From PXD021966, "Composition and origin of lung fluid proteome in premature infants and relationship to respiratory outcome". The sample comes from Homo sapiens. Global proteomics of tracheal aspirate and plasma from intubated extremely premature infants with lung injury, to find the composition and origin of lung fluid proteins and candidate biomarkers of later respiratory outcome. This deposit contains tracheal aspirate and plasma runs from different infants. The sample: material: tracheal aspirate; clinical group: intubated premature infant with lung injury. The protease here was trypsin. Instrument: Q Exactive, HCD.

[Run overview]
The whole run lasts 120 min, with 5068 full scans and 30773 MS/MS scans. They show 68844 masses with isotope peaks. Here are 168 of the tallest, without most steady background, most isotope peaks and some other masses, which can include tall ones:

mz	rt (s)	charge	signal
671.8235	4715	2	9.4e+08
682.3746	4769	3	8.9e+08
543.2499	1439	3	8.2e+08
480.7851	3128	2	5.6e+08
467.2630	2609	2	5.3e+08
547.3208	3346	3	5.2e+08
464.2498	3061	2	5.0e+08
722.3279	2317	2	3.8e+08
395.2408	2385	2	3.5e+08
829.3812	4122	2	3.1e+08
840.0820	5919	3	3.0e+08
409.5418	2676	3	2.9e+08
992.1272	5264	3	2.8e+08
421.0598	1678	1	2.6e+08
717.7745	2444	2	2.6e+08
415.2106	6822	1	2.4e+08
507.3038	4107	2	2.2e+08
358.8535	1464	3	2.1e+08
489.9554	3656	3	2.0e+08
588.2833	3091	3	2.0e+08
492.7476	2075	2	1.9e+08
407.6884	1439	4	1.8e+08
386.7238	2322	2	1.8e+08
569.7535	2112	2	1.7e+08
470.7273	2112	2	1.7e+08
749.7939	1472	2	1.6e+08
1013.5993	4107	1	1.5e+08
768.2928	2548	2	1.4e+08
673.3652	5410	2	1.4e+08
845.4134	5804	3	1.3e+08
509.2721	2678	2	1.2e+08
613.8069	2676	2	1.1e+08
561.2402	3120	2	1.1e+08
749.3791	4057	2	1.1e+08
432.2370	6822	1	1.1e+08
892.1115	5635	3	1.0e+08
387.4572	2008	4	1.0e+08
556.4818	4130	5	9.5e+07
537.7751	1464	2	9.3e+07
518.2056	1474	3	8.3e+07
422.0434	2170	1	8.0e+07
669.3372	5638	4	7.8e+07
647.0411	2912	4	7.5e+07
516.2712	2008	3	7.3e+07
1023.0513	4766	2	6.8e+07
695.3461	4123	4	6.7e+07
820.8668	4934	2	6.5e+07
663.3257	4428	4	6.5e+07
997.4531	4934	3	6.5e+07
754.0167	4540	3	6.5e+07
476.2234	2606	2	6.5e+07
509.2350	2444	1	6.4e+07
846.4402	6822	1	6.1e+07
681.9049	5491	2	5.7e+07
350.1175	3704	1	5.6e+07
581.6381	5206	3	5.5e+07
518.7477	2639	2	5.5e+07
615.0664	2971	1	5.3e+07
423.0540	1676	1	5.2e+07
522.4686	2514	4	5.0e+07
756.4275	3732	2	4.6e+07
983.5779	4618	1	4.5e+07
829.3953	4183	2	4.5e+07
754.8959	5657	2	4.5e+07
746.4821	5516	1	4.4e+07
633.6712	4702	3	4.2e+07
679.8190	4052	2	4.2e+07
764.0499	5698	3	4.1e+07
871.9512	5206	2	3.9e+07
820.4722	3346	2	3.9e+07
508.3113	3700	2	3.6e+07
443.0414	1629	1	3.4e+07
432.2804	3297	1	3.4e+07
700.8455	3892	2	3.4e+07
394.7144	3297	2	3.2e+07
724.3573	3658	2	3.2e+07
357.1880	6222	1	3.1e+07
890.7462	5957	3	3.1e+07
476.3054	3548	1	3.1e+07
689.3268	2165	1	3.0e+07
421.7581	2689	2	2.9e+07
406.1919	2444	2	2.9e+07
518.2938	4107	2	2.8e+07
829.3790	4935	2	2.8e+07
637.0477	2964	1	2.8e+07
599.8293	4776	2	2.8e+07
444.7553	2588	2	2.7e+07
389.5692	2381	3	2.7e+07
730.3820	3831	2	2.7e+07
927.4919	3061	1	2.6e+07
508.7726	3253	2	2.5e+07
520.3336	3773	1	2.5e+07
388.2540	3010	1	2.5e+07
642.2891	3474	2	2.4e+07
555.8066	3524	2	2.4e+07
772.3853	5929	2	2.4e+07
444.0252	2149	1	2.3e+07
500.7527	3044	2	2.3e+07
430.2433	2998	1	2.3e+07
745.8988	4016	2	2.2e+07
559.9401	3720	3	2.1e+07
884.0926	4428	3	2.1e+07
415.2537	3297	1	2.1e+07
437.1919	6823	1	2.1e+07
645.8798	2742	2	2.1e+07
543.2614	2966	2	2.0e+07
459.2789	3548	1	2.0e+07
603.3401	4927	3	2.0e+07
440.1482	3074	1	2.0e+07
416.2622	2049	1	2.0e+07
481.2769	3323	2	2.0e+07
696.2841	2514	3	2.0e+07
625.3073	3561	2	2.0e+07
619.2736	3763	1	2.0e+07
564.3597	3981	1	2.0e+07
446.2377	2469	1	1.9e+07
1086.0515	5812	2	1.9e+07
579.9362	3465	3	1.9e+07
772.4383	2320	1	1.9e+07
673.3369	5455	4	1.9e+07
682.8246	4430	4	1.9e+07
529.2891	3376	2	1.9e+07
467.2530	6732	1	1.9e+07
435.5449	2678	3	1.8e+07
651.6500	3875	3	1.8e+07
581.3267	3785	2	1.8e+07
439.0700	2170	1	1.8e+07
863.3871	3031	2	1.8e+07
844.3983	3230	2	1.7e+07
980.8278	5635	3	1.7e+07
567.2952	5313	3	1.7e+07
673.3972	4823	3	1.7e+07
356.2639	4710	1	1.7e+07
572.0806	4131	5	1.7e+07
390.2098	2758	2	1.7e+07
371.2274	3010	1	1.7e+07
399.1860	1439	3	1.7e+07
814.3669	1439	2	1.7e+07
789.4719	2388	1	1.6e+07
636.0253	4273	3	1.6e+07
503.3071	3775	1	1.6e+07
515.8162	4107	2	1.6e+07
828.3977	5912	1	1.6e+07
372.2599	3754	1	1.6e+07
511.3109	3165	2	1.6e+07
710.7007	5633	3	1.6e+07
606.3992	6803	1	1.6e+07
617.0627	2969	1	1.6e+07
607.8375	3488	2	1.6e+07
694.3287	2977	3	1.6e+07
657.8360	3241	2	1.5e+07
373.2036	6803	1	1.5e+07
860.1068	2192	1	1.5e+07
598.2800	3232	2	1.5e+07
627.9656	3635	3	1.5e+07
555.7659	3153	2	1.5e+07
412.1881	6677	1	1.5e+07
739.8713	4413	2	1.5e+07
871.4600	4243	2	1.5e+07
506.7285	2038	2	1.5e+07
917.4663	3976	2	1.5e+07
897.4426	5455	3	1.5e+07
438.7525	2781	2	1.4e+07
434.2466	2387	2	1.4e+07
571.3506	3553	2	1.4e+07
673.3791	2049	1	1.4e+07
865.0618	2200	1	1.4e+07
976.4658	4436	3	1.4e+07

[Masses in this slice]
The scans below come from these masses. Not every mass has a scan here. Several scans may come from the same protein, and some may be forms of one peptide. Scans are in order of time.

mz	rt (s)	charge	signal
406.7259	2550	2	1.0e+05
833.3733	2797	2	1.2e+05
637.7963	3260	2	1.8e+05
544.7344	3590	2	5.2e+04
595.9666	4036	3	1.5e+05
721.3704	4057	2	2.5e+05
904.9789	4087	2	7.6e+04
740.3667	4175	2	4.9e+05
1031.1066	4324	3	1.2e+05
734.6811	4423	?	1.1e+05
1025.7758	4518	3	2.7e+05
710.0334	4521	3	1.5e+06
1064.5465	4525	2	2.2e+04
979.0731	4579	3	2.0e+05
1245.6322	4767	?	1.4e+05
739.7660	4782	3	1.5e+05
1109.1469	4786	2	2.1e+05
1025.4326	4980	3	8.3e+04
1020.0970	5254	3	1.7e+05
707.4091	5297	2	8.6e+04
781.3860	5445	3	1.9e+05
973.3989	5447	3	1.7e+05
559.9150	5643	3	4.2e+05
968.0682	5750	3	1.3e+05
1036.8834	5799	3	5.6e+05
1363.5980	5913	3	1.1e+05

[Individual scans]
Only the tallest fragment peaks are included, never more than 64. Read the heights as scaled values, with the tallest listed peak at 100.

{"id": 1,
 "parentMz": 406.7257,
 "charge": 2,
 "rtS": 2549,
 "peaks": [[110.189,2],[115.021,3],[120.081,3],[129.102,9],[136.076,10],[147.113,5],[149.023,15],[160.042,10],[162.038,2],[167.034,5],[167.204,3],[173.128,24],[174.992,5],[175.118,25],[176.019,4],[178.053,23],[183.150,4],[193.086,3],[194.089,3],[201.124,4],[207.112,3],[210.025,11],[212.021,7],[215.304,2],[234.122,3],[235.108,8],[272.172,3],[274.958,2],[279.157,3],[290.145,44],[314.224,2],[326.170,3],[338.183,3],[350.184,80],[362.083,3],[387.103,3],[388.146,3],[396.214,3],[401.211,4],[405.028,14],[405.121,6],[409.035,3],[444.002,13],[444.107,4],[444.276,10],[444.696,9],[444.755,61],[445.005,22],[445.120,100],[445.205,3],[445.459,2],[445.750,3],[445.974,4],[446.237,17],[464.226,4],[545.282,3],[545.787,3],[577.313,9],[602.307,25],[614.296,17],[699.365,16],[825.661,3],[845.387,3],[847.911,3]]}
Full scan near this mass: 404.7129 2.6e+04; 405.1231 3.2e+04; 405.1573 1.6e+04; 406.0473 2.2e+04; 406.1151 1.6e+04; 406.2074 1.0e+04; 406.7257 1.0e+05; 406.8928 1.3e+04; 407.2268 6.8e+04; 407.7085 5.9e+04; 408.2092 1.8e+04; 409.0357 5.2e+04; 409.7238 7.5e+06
Fragment assignments:
y1 +R: 175.118
y2 +P: 272.172
y4 +C[+57.0215]L: 545.282
y5 +G: 602.307
y6 +P: 699.365
y6²⁺: 350.184
a2: 183.150
Suggested sequence: LPGC[+57.0215]LPR
Match confidence: 0.95

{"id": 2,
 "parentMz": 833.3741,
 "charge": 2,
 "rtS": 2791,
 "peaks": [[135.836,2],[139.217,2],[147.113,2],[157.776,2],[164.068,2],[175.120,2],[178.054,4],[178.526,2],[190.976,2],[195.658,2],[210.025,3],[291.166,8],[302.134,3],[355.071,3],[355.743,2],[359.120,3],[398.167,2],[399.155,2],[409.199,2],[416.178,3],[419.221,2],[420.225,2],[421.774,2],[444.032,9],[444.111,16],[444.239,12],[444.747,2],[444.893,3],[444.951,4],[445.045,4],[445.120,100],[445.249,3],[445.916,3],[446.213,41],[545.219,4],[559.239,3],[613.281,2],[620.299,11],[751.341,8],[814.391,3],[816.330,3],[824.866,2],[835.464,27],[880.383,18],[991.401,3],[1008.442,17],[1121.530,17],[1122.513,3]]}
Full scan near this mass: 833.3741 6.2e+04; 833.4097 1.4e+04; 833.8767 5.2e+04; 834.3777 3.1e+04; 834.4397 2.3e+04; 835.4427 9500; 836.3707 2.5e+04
Fragment assignments:
y1 +K: 147.113
y3 +GS: 291.166
y4 +Q: 419.221
y6 +SN: 620.299
y7 +M: 751.341
y8 +E: 880.383
y9 +Q: 1008.442
y10 +L: 1121.530
b3 +VSD: 302.134
b4 +N: 416.178
b5 +E: 545.219
b4-H2O: 398.167
b4-NH3: 399.155
p-NH3²⁺: 824.866
internal-DNE: 359.120
Suggested sequence: VSDNELQEMSNQGSK
Match confidence: 0.99

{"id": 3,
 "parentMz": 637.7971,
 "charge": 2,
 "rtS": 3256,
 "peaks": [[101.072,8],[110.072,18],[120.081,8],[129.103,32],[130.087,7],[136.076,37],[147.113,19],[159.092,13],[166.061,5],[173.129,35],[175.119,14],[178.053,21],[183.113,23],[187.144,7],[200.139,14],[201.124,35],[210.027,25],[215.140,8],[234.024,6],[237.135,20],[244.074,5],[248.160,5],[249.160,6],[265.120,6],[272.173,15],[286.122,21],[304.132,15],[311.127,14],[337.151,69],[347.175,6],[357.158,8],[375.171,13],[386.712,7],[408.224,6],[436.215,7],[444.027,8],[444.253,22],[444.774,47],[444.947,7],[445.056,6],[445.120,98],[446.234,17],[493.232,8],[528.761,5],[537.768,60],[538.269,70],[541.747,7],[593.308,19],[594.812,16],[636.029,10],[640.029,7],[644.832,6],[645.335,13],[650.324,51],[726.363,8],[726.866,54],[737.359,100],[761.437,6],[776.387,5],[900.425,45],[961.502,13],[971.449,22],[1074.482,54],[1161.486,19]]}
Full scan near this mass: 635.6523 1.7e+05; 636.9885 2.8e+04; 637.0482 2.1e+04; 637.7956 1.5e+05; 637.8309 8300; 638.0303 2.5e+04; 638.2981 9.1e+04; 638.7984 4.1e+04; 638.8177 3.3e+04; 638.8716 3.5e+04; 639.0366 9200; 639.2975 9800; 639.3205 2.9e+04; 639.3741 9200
Fragment assignments:
y1 +R: 175.119
y2 +P: 272.173
y4 +SS: 446.234
y5 +F: 593.308
y6 +G: 650.324
y7 +S: 737.359
y8 +Y: 900.425
y9 +A: 971.449
y10 +C: 1074.482
y11 +S: 1161.486
b2 +LS: 201.124
b3 +C: 304.132
b4 +A: 375.171
b2-H2O: 183.113
b3-H2O: 286.122
b4-H2O: 357.158
a2: 173.129
a4: 347.175
immonium F: 120.081
immonium Y: 136.076
Suggested sequence: LSCAYSGFSSPR
Match confidence: 0.99

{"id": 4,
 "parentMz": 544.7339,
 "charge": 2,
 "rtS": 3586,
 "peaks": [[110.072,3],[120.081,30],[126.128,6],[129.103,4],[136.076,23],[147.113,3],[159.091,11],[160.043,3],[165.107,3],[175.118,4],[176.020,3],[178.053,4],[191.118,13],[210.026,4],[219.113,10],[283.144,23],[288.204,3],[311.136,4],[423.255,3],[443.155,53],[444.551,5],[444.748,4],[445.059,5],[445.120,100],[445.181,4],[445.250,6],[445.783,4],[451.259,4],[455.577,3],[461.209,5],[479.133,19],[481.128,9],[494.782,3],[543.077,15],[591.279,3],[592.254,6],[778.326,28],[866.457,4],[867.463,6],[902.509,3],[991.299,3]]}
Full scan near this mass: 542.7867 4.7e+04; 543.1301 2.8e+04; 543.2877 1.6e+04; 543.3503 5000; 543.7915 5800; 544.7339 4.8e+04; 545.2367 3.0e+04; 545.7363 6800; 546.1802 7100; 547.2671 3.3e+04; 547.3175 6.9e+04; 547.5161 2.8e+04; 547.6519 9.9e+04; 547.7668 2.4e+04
Fragment assignments:
y1 +R: 175.118
y4 +NGD: 461.209
y5 +M: 592.254
y6 +W: 778.326
b2 +YF: 311.136
a2: 283.144
immonium F: 120.081
immonium Y: 136.076
immonium W: 159.091
Suggested sequence: YFWMNGDR
Match confidence: 0.70
Other contenders: anything else, 0.30

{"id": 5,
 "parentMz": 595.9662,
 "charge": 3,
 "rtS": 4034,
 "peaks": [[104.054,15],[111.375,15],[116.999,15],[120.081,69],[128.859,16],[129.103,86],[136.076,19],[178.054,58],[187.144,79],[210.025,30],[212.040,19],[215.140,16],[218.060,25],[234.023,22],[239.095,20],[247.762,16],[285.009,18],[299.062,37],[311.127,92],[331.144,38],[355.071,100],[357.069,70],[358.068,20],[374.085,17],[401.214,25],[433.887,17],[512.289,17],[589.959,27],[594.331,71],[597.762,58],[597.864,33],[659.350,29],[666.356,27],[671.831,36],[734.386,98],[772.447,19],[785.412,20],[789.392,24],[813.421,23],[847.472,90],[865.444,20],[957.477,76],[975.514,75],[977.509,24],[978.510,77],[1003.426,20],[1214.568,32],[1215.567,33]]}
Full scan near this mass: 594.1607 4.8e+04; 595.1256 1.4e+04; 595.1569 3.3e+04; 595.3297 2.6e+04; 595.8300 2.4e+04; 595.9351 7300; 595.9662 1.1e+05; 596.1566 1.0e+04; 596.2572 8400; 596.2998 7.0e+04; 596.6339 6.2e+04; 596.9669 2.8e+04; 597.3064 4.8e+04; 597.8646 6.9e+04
Fragment assignments:
y4: 512.289
y6 +NY: 789.392
y8 +PA: 957.477
y10 +PC[+57.0215]: 1214.568
y11²⁺ +K: 671.831
y14²⁺ +GLI: 813.421
b2 +C[+57.0215]G: 218.060
b3 +L: 331.144
y1-H2O: 129.103
p-H2O³⁺: 589.959
immonium F: 120.081
immonium Y: 136.076
y10 iso1: 1215.567
Suggested sequence: C[+57.0215]GLIKPC[+57.0215]PANYFAFK
Match confidence: 0.99

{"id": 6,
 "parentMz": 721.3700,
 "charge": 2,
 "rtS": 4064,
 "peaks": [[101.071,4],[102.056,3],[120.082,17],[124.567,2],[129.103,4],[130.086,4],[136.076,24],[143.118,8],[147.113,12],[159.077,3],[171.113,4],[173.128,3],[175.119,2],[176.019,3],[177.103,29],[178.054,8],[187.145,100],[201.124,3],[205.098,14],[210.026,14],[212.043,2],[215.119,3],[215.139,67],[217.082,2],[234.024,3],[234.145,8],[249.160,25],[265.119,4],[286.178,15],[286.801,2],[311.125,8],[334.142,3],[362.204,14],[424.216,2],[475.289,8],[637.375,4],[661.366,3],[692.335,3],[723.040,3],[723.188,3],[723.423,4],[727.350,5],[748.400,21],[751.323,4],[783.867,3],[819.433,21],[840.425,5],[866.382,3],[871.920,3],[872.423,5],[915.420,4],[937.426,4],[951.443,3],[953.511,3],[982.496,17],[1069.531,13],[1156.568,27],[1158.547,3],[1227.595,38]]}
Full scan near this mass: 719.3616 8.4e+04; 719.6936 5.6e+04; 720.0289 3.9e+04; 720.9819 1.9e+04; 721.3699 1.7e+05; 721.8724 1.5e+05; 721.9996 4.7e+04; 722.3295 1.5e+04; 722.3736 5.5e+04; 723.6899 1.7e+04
Fragment assignments:
y1 +K: 147.113
y2 +S: 234.145
y3 +Q: 362.204
y4 +I: 475.289
y5 +W: 661.366
y6 +S: 748.400
y7 +A: 819.433
y8 +Y: 982.496
y9 +S: 1069.531
y10 +S: 1156.568
y11 +A: 1227.595
b2 +TL: 215.139
b3 +A: 286.178
y1-H2O: 129.103
y1-NH3: 130.086
a2: 187.145
internal-AS: 159.077
immonium Q: 101.071
immonium Y: 136.076
Suggested sequence: TLASSYASWIQSK
Match confidence: 0.99

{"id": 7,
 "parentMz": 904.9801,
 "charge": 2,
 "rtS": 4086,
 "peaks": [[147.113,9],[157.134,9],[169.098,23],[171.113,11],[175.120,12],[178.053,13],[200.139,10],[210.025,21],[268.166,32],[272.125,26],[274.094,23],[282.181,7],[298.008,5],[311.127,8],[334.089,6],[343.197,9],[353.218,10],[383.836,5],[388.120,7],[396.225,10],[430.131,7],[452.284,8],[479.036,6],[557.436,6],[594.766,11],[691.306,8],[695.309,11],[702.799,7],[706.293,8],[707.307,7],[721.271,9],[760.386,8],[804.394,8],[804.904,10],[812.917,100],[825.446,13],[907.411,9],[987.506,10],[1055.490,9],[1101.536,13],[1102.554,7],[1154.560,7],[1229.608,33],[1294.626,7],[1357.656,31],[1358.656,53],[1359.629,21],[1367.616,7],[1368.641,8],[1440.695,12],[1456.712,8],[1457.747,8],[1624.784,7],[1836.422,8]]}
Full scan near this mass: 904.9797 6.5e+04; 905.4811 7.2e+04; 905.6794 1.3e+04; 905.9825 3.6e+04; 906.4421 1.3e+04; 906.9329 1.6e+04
Fragment assignments:
y1 +R: 175.120
y6: 760.386
y8 +NL: 987.506
y9 +N: 1101.536
y10 +Q: 1229.608
y11 +Q: 1357.656
y12 +V: 1456.712
y14²⁺ +PA: 812.917
b3 +ALP: 282.181
b4 +A: 353.218
b5 +V: 452.284
y14-NH3²⁺: 804.394
a2: 157.134
internal-PAV: 268.166
internal-PAVQ: 396.225
Suggested sequence: ALPAVQQNNLDEDLIR
Match confidence: 0.99

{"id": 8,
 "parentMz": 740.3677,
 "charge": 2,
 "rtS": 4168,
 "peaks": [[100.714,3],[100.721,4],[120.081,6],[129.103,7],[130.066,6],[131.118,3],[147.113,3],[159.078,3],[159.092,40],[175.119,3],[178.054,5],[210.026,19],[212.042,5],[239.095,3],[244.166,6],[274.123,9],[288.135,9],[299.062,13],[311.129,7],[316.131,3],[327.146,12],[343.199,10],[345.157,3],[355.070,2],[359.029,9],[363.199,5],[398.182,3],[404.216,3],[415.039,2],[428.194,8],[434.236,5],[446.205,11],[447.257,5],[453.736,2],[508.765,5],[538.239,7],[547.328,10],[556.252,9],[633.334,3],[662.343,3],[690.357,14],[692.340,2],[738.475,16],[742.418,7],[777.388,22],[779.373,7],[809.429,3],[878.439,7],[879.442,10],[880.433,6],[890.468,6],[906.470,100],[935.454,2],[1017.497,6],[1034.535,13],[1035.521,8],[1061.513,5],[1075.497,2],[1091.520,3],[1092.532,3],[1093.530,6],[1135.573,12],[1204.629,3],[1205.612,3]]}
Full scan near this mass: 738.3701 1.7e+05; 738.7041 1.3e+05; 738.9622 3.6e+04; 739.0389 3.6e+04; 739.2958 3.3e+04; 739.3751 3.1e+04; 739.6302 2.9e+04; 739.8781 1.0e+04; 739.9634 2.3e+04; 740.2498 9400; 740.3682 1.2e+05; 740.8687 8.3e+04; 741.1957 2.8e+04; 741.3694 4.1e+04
Fragment assignments:
y1 +R: 175.119
y3 +ST: 363.199
y4 +A: 434.236
y5 +L: 547.328
y6 +D: 662.343
y7 +F: 809.429
y8 +P: 906.470
y8²⁺: 453.736
y9 +Q: 1034.535
y10 +T: 1135.573
b2 +GT: 159.078
b3 +W: 345.157
b4 +T: 446.205
y9-NH3: 1017.497
y9-H2O²⁺: 508.765
b3-H2O: 327.146
b4-H2O: 428.194
b5-H2O: 556.252
internal-TW: 288.135
immonium F: 120.081
immonium W: 159.092
Suggested sequence: GTWTQPFDLASTR
Match confidence: 0.99

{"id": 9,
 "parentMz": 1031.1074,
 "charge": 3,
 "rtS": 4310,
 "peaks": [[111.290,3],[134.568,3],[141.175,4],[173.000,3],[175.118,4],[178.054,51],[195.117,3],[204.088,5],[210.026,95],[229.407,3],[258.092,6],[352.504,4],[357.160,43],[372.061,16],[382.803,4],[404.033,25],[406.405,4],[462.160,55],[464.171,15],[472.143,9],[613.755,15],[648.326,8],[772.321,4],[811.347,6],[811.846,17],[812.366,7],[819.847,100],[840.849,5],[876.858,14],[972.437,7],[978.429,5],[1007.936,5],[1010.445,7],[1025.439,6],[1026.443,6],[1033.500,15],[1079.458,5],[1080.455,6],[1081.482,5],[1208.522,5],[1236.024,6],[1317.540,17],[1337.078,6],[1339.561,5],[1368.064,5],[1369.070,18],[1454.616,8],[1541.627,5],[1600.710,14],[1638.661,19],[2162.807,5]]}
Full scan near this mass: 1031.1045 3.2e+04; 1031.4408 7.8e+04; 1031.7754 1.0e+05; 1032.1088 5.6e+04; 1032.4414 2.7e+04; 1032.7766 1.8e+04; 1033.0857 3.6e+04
Fragment assignments:
y1 +R: 175.118
y5: 648.326
y12: 1541.627
y13 +P: 1638.661
y13²⁺: 819.847
y14²⁺ +N: 876.858
y20²⁺: 1236.024
y21²⁺ +Y: 1317.540
y22²⁺ +T: 1368.064
b2 +C[+57.0215]P: 258.092
b3 +V: 357.160
b9: 1079.458
b11 +M[+15.9949]L: 1339.561
y13-NH3²⁺: 811.347
p-NH3³⁺: 1025.439
b9 iso1: 1080.455
Suggested sequence: C[+57.0215]PVTYGQC[+57.0215]LM[+15.9949]LNPPNFC[+57.0215]EMDGQC[+57.0215]KR
Match confidence: 0.90

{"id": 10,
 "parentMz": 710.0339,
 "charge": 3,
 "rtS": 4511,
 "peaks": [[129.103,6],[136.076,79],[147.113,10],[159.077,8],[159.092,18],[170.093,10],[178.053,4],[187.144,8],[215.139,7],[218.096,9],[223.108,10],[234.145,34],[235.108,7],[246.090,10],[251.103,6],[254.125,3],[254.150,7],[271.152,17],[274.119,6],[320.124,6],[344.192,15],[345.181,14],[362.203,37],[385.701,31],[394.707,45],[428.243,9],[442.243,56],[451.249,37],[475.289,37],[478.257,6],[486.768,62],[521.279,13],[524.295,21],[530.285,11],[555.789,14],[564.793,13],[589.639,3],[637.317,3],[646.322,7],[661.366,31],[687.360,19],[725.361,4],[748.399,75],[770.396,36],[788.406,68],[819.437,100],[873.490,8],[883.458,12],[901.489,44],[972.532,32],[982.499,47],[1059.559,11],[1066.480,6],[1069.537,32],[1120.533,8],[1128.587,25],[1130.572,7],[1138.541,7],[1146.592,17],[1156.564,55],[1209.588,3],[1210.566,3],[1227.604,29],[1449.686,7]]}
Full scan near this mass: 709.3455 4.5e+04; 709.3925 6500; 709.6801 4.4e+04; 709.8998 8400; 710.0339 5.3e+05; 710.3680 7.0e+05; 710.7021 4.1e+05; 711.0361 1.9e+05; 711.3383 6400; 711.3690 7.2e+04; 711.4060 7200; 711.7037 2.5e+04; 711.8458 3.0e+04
Relative to scan 6, this peptide measures about 686.35 Da heavier. The peaks in common include that scan's y4, y5, y6, y7, y8, y9, y10 and y11. Shifted by that mass: scan 6's b2 to 901.489 (b8 here), b3 to 972.532 (b9 here).
Fragment assignments:
y1 +K: 147.113
y2 +S: 234.145
y3 +Q: 362.203
y4 +I: 475.289
y5 +W: 661.366
y6 +S: 748.399
y7 +A: 819.437
y8 +Y: 982.499
y9 +S: 1069.537
y10 +S: 1156.564
y11 +A: 1227.604
b2 +NR: 271.152
b5 +PGV: 524.295
b6 +Y: 687.360
b7 +T: 788.406
b7²⁺: 394.707
b8 +L: 901.489
b8²⁺: 451.249
b9 +A: 972.532
b9²⁺: 486.768
b10 +S: 1059.559
b10²⁺: 530.285
b11 +S: 1146.592
y1-H2O: 129.103
y3-H2O: 344.192
y3-NH3: 345.181
y11-H2O: 1209.588
y11-NH3: 1210.566
b2-NH3: 254.125
b7-H2O: 770.396
b7-H2O²⁺: 385.701
b8-H2O²⁺: 442.243
b9-NH3²⁺: 478.257
b10-H2O²⁺: 521.279
b11-H2O: 1128.587
b11-H2O²⁺: 564.793
b12-H2O²⁺: 646.322
b14-H2O²⁺: 725.361
a8: 873.490
internal-AS: 159.077
internal-TL-CO: 187.144
internal-TL: 215.139
internal-SY-CO: 223.108
internal-YA: 235.108
internal-SY: 251.103
internal-PGV: 254.150
internal-SW: 274.119
immonium Y: 136.076
immonium W: 159.092
Suggested sequence: NRPGVYTLASSYASWIQSK
Match confidence: 0.99

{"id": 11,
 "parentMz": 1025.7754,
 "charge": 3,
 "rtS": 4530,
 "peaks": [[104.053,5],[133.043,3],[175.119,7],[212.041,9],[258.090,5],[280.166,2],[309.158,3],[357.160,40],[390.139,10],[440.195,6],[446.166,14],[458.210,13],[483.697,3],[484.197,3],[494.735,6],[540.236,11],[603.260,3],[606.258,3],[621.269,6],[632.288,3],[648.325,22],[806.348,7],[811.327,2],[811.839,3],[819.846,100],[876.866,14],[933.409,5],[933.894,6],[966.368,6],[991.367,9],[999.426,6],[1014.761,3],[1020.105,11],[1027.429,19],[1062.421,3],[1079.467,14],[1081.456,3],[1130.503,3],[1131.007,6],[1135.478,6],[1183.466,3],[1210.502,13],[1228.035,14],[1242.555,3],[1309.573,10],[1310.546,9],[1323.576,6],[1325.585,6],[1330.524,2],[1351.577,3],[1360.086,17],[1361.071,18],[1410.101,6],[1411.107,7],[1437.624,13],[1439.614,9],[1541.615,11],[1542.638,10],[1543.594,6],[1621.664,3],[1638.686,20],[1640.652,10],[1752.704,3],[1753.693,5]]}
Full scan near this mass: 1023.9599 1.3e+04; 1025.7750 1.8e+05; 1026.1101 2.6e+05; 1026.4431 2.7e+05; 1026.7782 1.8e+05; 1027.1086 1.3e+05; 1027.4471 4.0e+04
Relative to scan 9, the neutral mass is about 16.00 Da lighter. Shared peaks include scan 9's b3, b9, y1, y5, y12, y13, y13²⁺ and y14²⁺. Shifted by that mass, divided by the ion's charge: that scan's b11 to 1323.576, y20²⁺ to 1228.035, y22²⁺ to 1360.086.
Fragment assignments:
y1 +R: 175.119
y5: 648.325
y9: 1183.466
y10 +F: 1330.524
y12 +PN: 1541.615
y13 +P: 1638.686
y13²⁺: 819.846
y14 +N: 1752.704
y14²⁺: 876.866
y15²⁺ +L: 933.409
y18²⁺ +C[+57.0215]LM: 1135.478
y20²⁺ +GQ: 1228.035
y21²⁺ +Y: 1309.573
y22²⁺ +T: 1360.086
b2 +C[+57.0215]P: 258.090
b3 +V: 357.160
b4 +T: 458.210
b5 +Y: 621.269
b7 +GQ: 806.348
b8 +C[+57.0215]: 966.368
b9 +L: 1079.467
b10 +M: 1210.502
b11 +L: 1323.576
b12 +N: 1437.624
y13-NH3: 1621.664
y13-NH3²⁺: 811.327
y22-NH3²⁺: 1351.577
b4-H2O: 440.195
b5-H2O: 603.260
b9-NH3: 1062.421
a1: 133.043
p-NH3³⁺: 1020.105
internal-NPP: 309.158
immonium M: 104.053
y14 iso1: 1753.693
Suggested sequence: C[+57.0215]PVTYGQC[+57.0215]LMLNPPNFC[+57.0215]EMDGQC[+57.0215]KR
Match confidence: 0.90
Other contenders: PC[+57.0215]VTYGQC[+57.0215]LMLNPPNFC[+57.0215]EMDGQC[+57.0215]KR, 0.05
Two adjacent residues could be the other way round.

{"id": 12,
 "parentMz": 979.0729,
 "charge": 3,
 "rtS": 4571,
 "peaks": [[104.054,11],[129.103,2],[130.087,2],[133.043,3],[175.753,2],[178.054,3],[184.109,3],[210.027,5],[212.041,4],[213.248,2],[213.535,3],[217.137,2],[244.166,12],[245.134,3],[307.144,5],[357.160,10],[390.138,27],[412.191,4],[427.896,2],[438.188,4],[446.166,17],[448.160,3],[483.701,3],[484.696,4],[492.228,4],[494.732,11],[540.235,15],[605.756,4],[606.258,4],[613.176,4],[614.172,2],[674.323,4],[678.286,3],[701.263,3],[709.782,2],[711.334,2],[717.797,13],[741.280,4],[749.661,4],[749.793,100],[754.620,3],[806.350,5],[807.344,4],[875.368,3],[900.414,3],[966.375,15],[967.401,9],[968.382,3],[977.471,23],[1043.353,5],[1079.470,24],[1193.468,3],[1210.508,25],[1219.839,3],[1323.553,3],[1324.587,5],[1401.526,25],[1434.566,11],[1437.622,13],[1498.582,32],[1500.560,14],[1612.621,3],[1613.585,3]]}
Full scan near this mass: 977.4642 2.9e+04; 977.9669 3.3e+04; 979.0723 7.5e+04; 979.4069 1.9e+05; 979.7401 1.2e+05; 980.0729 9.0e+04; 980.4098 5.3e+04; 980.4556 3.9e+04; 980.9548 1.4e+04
Relative to scan 9, this peptide measures about 156.10 Da lighter. Shared peaks include that scan's b3 and b9. Moved by the same mass: that scan's y5 to 492.228 (y4 here).
Fragment assignments:
y2 +C[+57.0215]K: 307.144
y4 +GQ: 492.228
y8: 1043.353
y11 +PNF: 1401.526
y11²⁺: 701.263
y12 +P: 1498.582
y12²⁺: 749.793
y13 +N: 1612.621
b3 +C[+57.0215]PV: 357.160
b6 +TYG: 678.286
b7 +Q: 806.350
b8 +C[+57.0215]: 966.375
b9 +L: 1079.470
b10 +M: 1210.508
b12 +LN: 1437.622
y1-H2O: 129.103
y1-NH3: 130.087
y12-CH4SO²⁺: 717.797
y12-NH3²⁺: 741.280
b10-NH3: 1193.468
a1: 133.043
internal-LM-CO: 217.137
internal-LM: 245.134
immonium M: 104.054
Suggested sequence: C[+57.0215]PVTYGQC[+57.0215]LMLNPPNFC[+57.0215]EM[+15.9949]DGQC[+57.0215]K
Match confidence: 0.98

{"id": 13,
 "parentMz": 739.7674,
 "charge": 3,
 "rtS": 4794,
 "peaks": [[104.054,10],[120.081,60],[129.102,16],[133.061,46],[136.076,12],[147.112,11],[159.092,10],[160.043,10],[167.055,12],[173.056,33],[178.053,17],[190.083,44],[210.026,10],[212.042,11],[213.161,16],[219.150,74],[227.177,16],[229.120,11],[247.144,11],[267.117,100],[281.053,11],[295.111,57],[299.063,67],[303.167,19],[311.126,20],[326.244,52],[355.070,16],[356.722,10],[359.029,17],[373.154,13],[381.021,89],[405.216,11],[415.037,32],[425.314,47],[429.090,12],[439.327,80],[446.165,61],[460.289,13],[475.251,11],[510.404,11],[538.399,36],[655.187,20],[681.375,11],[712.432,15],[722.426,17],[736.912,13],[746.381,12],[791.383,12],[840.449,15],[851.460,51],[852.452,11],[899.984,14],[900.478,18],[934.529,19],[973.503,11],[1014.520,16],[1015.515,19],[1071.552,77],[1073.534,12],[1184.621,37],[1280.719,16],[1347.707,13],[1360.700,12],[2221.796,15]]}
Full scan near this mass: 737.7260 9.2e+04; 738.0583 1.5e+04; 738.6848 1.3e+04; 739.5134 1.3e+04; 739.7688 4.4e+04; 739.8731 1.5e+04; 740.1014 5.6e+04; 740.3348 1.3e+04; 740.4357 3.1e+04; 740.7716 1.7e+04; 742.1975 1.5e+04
Fragment assignments:
y1 +N: 133.061
y2 +G: 190.083
y3 +I: 303.167
y5 +AT: 475.251
y8 +PSS: 746.381
y10 +NI: 973.503
y17²⁺: 840.449
b2 +LI: 227.177
b3 +V: 326.244
b4 +L: 439.327
b5 +V: 538.399
y2-NH3: 173.056
a5: 510.404
internal-IVLV: 425.314
Suggested sequence: LIVLVPPSKPTVNIPSSATIGN
Match confidence: 0.90

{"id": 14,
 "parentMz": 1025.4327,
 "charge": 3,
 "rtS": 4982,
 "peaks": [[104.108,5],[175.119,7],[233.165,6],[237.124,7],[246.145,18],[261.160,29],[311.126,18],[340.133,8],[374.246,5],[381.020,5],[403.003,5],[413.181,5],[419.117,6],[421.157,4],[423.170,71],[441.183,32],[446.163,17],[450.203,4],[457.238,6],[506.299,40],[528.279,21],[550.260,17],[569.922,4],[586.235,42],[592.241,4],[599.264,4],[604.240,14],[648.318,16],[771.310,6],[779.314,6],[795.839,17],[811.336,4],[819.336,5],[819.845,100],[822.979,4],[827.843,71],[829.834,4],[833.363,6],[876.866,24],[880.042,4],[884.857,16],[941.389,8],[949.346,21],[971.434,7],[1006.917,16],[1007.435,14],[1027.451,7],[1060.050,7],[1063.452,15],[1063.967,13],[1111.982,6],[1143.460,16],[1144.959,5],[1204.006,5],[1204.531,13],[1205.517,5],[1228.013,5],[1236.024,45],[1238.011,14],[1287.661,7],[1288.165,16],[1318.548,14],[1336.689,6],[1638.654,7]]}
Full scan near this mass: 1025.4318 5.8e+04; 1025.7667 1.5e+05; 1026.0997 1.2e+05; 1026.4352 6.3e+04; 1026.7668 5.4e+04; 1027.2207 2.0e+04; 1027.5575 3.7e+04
Fragment assignments:
y1 +R: 175.119
y5: 648.318
y12²⁺: 779.314
y13²⁺ +P: 827.843
y14²⁺ +N: 884.857
y15²⁺ +L: 941.389
y16²⁺ +M: 1006.917
y17²⁺ +L: 1063.452
y18²⁺ +C[+57.0215]: 1143.460
y20²⁺ +GQ: 1236.024
b3 +C[+39.9949]PV: 340.133
b4 +T: 441.183
b5 +Y: 604.240
b8 +GQC[+57.0215]: 949.346
y13-CH4SO²⁺: 795.839
y13-NH3²⁺: 819.336
b4-H2O: 423.170
b5-H2O: 586.235
b7-H2O: 771.310
a4: 413.181
Suggested sequence: C[+39.9949]PVTYGQC[+57.0215]LMLNPPNFC[+57.0215]EM[+15.9949]DGQC[+57.0215]KR
Match confidence: 0.35
Other contenders: anything else, 0.65

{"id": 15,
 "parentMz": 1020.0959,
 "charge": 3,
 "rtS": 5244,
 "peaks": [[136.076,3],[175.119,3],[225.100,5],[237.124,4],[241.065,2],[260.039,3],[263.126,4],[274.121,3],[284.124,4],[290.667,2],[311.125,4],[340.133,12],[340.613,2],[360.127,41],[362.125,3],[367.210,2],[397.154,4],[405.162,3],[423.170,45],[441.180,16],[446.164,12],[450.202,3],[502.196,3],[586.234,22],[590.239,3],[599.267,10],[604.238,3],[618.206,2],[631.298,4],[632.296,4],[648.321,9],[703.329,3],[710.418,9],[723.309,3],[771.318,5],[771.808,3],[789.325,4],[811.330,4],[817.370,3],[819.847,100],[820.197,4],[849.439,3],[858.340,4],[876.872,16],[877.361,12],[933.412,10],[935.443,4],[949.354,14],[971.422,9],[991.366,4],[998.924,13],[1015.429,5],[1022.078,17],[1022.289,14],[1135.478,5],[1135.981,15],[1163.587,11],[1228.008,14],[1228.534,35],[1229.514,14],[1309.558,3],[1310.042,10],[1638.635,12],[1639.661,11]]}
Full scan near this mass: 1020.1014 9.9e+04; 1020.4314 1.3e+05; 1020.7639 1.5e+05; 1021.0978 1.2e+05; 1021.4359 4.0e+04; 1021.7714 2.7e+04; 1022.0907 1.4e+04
Relative to scan 11, the neutral mass is about 17.04 Da lighter. Recurring here: scan 11's y1, y5, y13²⁺, y14²⁺, y15²⁺, y18²⁺, y20²⁺ and y21²⁺. Shifted by that mass: that scan's b4 to 441.180, b5 to 604.238, b7 to 789.325.
Fragment assignments:
y1 +R: 175.119
y5: 648.321
y12²⁺: 771.318
y13²⁺ +P: 819.847
y14²⁺ +N: 876.872
y15²⁺ +L: 933.412
y16²⁺ +M: 998.924
y18²⁺ +C[+57.0215]L: 1135.478
y20²⁺ +GQ: 1228.008
y21²⁺ +Y: 1309.558
b2 +C[+39.9949]P: 241.065
b3 +V: 340.133
b4 +T: 441.180
b5 +Y: 604.238
b7 +GQ: 789.325
b8 +C[+57.0215]: 949.354
y5-NH3: 631.298
y7-NH3: 877.361
y13-NH3²⁺: 811.330
b4-H2O: 423.170
b5-H2O: 586.234
internal-C[+57.0215]L: 274.121
internal-C[+57.0215]LM: 405.162
internal-TYGQ: 450.202
immonium Y: 136.076
Suggested sequence: C[+39.9949]PVTYGQC[+57.0215]LMLNPPNFC[+57.0215]EMDGQC[+57.0215]KR
Match confidence: 0.75
Other contenders: anything else, 0.25

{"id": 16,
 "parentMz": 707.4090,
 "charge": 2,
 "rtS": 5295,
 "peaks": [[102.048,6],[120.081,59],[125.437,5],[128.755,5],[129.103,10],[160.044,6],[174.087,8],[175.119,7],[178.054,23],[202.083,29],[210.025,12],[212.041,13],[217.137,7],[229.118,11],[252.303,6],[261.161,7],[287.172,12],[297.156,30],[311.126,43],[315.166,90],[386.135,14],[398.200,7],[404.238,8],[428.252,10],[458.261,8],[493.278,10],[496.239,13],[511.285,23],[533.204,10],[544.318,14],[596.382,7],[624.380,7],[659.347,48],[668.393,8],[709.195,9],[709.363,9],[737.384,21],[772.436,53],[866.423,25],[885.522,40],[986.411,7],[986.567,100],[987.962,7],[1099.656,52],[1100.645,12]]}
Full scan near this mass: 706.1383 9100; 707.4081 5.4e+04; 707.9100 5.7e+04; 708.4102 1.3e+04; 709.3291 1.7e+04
Fragment assignments:
y1 +R: 175.119
y4 +QLQ: 544.318
y5 +D: 659.347
y6 +L: 772.436
y7 +I: 885.522
y8 +T: 986.567
y9 +L: 1099.656
b2 +NS: 202.083
b3 +L: 315.166
b4 +L: 428.252
b3-H2O: 297.156
b5-H2O: 511.285
b6-H2O: 624.380
a2: 174.087
a3: 287.172
internal-LD: 229.118
Suggested sequence: NSLLTILDQLQR
Match confidence: 0.99

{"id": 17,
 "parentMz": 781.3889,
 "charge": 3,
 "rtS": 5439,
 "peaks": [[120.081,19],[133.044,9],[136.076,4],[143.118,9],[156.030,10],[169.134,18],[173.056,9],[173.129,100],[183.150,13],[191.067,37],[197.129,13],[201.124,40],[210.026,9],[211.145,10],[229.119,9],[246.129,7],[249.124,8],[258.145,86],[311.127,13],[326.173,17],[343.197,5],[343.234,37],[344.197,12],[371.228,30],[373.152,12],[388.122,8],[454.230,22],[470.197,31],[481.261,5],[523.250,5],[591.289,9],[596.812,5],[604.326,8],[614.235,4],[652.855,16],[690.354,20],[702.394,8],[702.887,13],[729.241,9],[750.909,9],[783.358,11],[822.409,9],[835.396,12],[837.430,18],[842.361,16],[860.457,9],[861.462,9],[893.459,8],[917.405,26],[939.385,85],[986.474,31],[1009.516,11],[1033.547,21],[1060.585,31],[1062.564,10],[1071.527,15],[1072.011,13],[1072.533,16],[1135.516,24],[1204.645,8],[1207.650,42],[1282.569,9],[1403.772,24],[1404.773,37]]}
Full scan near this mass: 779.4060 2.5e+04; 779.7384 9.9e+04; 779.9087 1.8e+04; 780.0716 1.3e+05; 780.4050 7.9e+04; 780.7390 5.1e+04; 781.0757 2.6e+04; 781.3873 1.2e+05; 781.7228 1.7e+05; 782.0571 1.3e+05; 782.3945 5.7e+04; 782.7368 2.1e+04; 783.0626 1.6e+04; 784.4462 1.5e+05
Fragment assignments:
y5: 591.289
y8²⁺ +LKE: 481.261
y9 +V: 1060.585
y10 +F: 1207.650
y10²⁺: 604.326
b11: 1135.516
immonium F: 120.081
Suggested sequence: GKSDEAPPEHSFVLKEPEMSK
Match confidence: 0.60
Other contenders: anything else, 0.40

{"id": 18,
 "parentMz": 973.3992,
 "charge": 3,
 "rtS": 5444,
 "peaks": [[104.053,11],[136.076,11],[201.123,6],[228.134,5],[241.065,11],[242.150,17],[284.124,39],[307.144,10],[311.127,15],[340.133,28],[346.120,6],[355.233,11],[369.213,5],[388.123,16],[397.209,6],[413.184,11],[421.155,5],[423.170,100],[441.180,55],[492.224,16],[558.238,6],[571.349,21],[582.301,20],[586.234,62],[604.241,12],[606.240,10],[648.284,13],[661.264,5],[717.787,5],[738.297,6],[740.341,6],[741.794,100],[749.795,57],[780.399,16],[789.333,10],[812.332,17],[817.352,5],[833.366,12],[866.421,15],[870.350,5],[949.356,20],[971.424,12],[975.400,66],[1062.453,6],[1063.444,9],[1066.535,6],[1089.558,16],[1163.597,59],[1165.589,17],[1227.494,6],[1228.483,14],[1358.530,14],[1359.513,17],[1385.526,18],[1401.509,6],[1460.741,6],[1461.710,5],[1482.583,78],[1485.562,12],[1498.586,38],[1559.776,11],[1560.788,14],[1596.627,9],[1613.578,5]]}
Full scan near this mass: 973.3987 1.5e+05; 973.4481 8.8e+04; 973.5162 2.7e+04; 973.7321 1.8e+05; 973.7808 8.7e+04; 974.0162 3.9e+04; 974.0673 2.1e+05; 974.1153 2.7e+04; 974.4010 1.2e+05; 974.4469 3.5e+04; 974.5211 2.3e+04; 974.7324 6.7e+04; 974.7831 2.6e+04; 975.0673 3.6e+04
Relative to scan 12, this peptide measures about 17.02 Da lighter. The peaks in common include scan 12's y2 and y4. Shifted by that mass: that scan's b3 to 340.133, b6 to 661.264, b7 to 789.333, b8 to 949.356.
Fragment assignments:
y2 +C[+57.0215]K: 307.144
y4 +GQ: 492.224
y6 +MD: 738.297
y11: 1385.526
y12 +P: 1482.583
y12²⁺: 741.794
y13 +N: 1596.627
b2 +C[+39.9949]P: 241.065
b3 +V: 340.133
b4 +T: 441.180
b5 +Y: 604.241
b6 +G: 661.264
b7 +Q: 789.333
b8 +C[+57.0215]: 949.356
b4-H2O: 423.170
b5-H2O: 586.234
a4: 413.184
internal-VT: 201.123
internal-LN: 228.134
internal-GQC[+57.0215]: 346.120
internal-C[+57.0215]LM[+15.9949]: 421.155
immonium M: 104.053
immonium Y: 136.076
Suggested sequence: C[+39.9949]PVTYGQC[+57.0215]LM[+15.9949]LNPPNFC[+57.0215]EMDGQC[+57.0215]K
Match confidence: 0.70
Other contenders: anything else, 0.30

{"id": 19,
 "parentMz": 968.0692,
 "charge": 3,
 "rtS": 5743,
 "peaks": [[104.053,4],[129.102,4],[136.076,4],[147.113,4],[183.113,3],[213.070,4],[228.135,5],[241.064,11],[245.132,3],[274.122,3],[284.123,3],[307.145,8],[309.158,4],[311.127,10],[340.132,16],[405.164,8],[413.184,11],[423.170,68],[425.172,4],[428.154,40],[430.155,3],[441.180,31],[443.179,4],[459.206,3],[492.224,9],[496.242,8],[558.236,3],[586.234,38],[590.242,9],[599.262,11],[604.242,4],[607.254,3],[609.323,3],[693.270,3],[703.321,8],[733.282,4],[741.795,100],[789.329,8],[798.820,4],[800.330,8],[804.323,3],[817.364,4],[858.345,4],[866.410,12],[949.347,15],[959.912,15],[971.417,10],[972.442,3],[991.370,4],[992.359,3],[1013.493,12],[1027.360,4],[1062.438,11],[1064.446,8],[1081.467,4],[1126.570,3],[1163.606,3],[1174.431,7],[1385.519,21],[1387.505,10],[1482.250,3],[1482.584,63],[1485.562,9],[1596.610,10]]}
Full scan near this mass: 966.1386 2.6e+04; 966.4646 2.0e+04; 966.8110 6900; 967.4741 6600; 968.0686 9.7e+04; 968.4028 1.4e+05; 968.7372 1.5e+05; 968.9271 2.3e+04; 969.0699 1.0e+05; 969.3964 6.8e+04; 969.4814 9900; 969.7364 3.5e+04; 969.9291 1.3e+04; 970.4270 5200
Fragment assignments:
y1 +K: 147.113
y2 +C[+57.0215]: 307.145
y4 +GQ: 492.224
y5 +D: 607.254
y8 +C[+57.0215]EM: 1027.360
y9 +F: 1174.431
y11 +PN: 1385.519
y11²⁺: 693.270
y12 +P: 1482.584
y12²⁺: 741.795
y13 +N: 1596.610
y13²⁺: 798.820
b2 +C[+39.9949]P: 241.064
b3 +V: 340.132
b4 +T: 441.180
b5 +Y: 604.242
b7 +GQ: 789.329
b8 +C[+57.0215]: 949.347
b9 +L: 1062.438
y1-H2O: 129.102
y7-H2O²⁺: 425.172
y12-NH3²⁺: 733.282
b4-H2O: 423.170
b5-H2O: 586.234
a2: 213.070
a4: 413.184
internal-LN: 228.135
internal-LM: 245.132
internal-C[+57.0215]L: 274.122
internal-NPP: 309.158
internal-C[+57.0215]LM: 405.164
immonium M: 104.053
immonium Y: 136.076
Suggested sequence: C[+39.9949]PVTYGQC[+57.0215]LMLNPPNFC[+57.0215]EMDGQC[+57.0215]K
Match confidence: 0.75
Other contenders: anything else, 0.25

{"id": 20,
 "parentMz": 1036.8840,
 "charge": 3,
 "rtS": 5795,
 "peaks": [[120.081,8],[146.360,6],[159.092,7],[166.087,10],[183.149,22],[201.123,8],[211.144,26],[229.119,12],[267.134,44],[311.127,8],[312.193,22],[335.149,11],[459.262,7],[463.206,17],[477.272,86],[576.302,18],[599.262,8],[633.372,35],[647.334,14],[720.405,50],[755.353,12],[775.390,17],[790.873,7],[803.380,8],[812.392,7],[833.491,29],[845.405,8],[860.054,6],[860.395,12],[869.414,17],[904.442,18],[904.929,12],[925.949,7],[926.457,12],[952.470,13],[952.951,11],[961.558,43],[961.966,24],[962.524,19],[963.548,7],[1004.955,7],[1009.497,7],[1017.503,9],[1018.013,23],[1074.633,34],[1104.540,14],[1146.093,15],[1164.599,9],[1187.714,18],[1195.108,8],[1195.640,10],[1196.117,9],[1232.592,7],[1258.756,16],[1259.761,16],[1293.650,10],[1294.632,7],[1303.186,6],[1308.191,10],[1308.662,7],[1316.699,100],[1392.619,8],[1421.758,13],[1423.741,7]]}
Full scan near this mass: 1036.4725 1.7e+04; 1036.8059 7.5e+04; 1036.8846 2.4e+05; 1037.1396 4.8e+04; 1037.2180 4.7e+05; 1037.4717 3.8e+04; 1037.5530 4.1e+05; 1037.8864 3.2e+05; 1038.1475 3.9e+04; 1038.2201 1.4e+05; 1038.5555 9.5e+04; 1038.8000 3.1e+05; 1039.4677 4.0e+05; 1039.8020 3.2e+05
Fragment assignments:
y1 +F: 166.087
y2 +T: 267.134
y4 +PI: 477.272
y5 +R: 633.372
y6 +S: 720.405
y7 +L: 833.491
y8 +Q: 961.558
y9 +L: 1074.633
y10 +L: 1187.714
y11 +A: 1258.756
b2 +DI: 229.119
b10: 1164.599
b11 +E: 1293.650
b11²⁺: 647.334
b16²⁺: 869.414
b17²⁺ +I: 925.949
b19²⁺ +AL: 1018.013
b24²⁺: 1316.699
b26²⁺ +PI: 1421.758
y4-H2O: 459.262
b15-NH3²⁺: 803.380
b16-H2O²⁺: 860.395
b18-H2O²⁺: 952.470
b18-NH3²⁺: 952.951
b19-NH3²⁺: 1009.497
b24-NH3²⁺: 1308.191
a2: 201.123
internal-IP-CO: 183.149
internal-IP: 211.144
internal-PIT: 312.193
immonium F: 120.081
b17²⁺ iso1: 926.457
y11 iso1: 1259.761
Suggested sequence: DIIPHPSYLQEGSQGDIALLQLSRPITF
Match confidence: 0.99

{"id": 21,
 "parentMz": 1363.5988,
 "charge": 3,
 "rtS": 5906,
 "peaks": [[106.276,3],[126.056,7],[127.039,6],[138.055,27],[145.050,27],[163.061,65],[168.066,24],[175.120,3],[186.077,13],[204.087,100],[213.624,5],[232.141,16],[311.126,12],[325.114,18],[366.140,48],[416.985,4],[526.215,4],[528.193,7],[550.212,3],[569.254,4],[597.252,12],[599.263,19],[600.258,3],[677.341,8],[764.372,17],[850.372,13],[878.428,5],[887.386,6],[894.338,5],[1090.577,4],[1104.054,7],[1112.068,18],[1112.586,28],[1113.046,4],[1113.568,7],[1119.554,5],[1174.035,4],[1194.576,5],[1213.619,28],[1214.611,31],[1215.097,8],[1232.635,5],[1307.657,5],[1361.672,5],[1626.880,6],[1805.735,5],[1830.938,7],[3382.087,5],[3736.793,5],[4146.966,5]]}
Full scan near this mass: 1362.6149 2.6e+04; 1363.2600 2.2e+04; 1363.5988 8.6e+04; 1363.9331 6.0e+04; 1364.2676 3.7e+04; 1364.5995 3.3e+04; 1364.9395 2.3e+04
Fragment assignments:
y1 +R: 175.120
y2 +G: 232.141
y6: 677.341
y7 +S: 764.372
y15: 1626.880
b5: 597.252
b8 +PAL: 878.428
b10 +QL: 1119.554
b11 +L: 1232.635
a5: 569.254
oxonium HexNAc fragment: 138.055
oxonium HexNAc-2H2O: 168.066
oxonium HexNAc-H2O: 186.077
oxonium HexNAc: 204.087
oxonium HexHexNAc: 366.140
oxonium Hex2HexNAc: 528.193
Y0²⁺: 1112.068
Y1²⁺: 1213.619
internal-FAC[+57.0215]F: 526.215
Suggested sequence: AFAC[+57.0215]FPALQLLN[+1864.6342]LSC[+57.0215]TALGR with an M+1 precursor
Match confidence: 0.90

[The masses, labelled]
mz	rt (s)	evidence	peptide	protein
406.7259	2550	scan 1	LPGC[+57.0215]LPR	LRRN4
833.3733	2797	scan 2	VSDNELQEMSNQGSK	CLU
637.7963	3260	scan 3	LSCAYSGFSSPR	F11R
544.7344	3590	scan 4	YFWMNGDR (uncertain)	CLU, if the peptide is right
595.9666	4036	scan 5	C[+57.0215]GLIKPC[+57.0215]PANYFAFK	FAM3D
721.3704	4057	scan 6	TLASSYASWIQSK	PRSS8
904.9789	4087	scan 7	ALPAVQQNNLDEDLIR	UBA1
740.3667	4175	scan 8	GTWTQPFDLASTR	SERPINA6
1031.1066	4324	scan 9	C[+57.0215]PVTYGQC[+57.0215]LM[+15.9949]LNPPNFC[+57.0215]EMDGQC[+57.0215]KR	SLPI
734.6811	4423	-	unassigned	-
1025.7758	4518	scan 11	C[+57.0215]PVTYGQC[+57.0215]LMLNPPNFC[+57.0215]EMDGQC[+57.0215]KR	SLPI
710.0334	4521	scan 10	NRPGVYTLASSYASWIQSK	PRSS8
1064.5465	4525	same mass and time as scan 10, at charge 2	NRPGVYTLASSYASWIQSK	PRSS8
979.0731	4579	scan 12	C[+57.0215]PVTYGQC[+57.0215]LMLNPPNFC[+57.0215]EM[+15.9949]DGQC[+57.0215]K	SLPI
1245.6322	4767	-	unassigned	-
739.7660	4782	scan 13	LIVLVPPSKPTVNIPSSATIGN	F11R
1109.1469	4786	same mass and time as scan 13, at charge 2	LIVLVPPSKPTVNIPSSATIGN	F11R
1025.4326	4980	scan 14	C[+39.9949]PVTYGQC[+57.0215]LMLNPPNFC[+57.0215]EM[+15.9949]DGQC[+57.0215]KR (only a guess)	SLPI, if the peptide is right
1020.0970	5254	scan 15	C[+39.9949]PVTYGQC[+57.0215]LMLNPPNFC[+57.0215]EMDGQC[+57.0215]KR (uncertain)	SLPI, if the peptide is right
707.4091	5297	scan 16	NSLLTILDQLQR	DYNC2H1
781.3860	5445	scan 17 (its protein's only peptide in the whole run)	GKSDEAPPEHSFVLKEPEMSK (uncertain)	SSH2, if the peptide is right (rests on one peptide)
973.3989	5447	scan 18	C[+39.9949]PVTYGQC[+57.0215]LM[+15.9949]LNPPNFC[+57.0215]EMDGQC[+57.0215]K (uncertain)	SLPI, if the peptide is right
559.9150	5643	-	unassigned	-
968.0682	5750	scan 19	C[+39.9949]PVTYGQC[+57.0215]LMLNPPNFC[+57.0215]EMDGQC[+57.0215]K (uncertain)	SLPI, if the peptide is right
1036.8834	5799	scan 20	DIIPHPSYLQEGSQGDIALLQLSRPITF	PRSS8
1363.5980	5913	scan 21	AFAC[+57.0215]FPALQLLN[+1864.6342]LSC[+57.0215]TALGR with an M+1 precursor	LRRN4

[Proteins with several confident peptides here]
- Scans 1 and 21: 2 peptides of Leucine-rich repeat neuronal protein 4 (LRRN4, Q8WUT4). These scans cover residues 69-75 and 165-184 of its 740 residues.
- Scans 3 and 13: 2 peptides of Junctional adhesion molecule A (F11R, Q9Y624). These scans cover residues 48-59 and 126-147 of its 299 residues.
- Scans 6, 10 and 20: 3 peptides of Prostasin (PRSS8, Q16651). These scans cover residues 119-146 and 266-284 of its 343 residues.
- Scans 9, 11 and 12: 2 peptides of Antileukoproteinase (SLPI, P03973). These scans cover residues 89-113 of its 132 residues. Scans 14, 15, 18 and 19 may belong here too.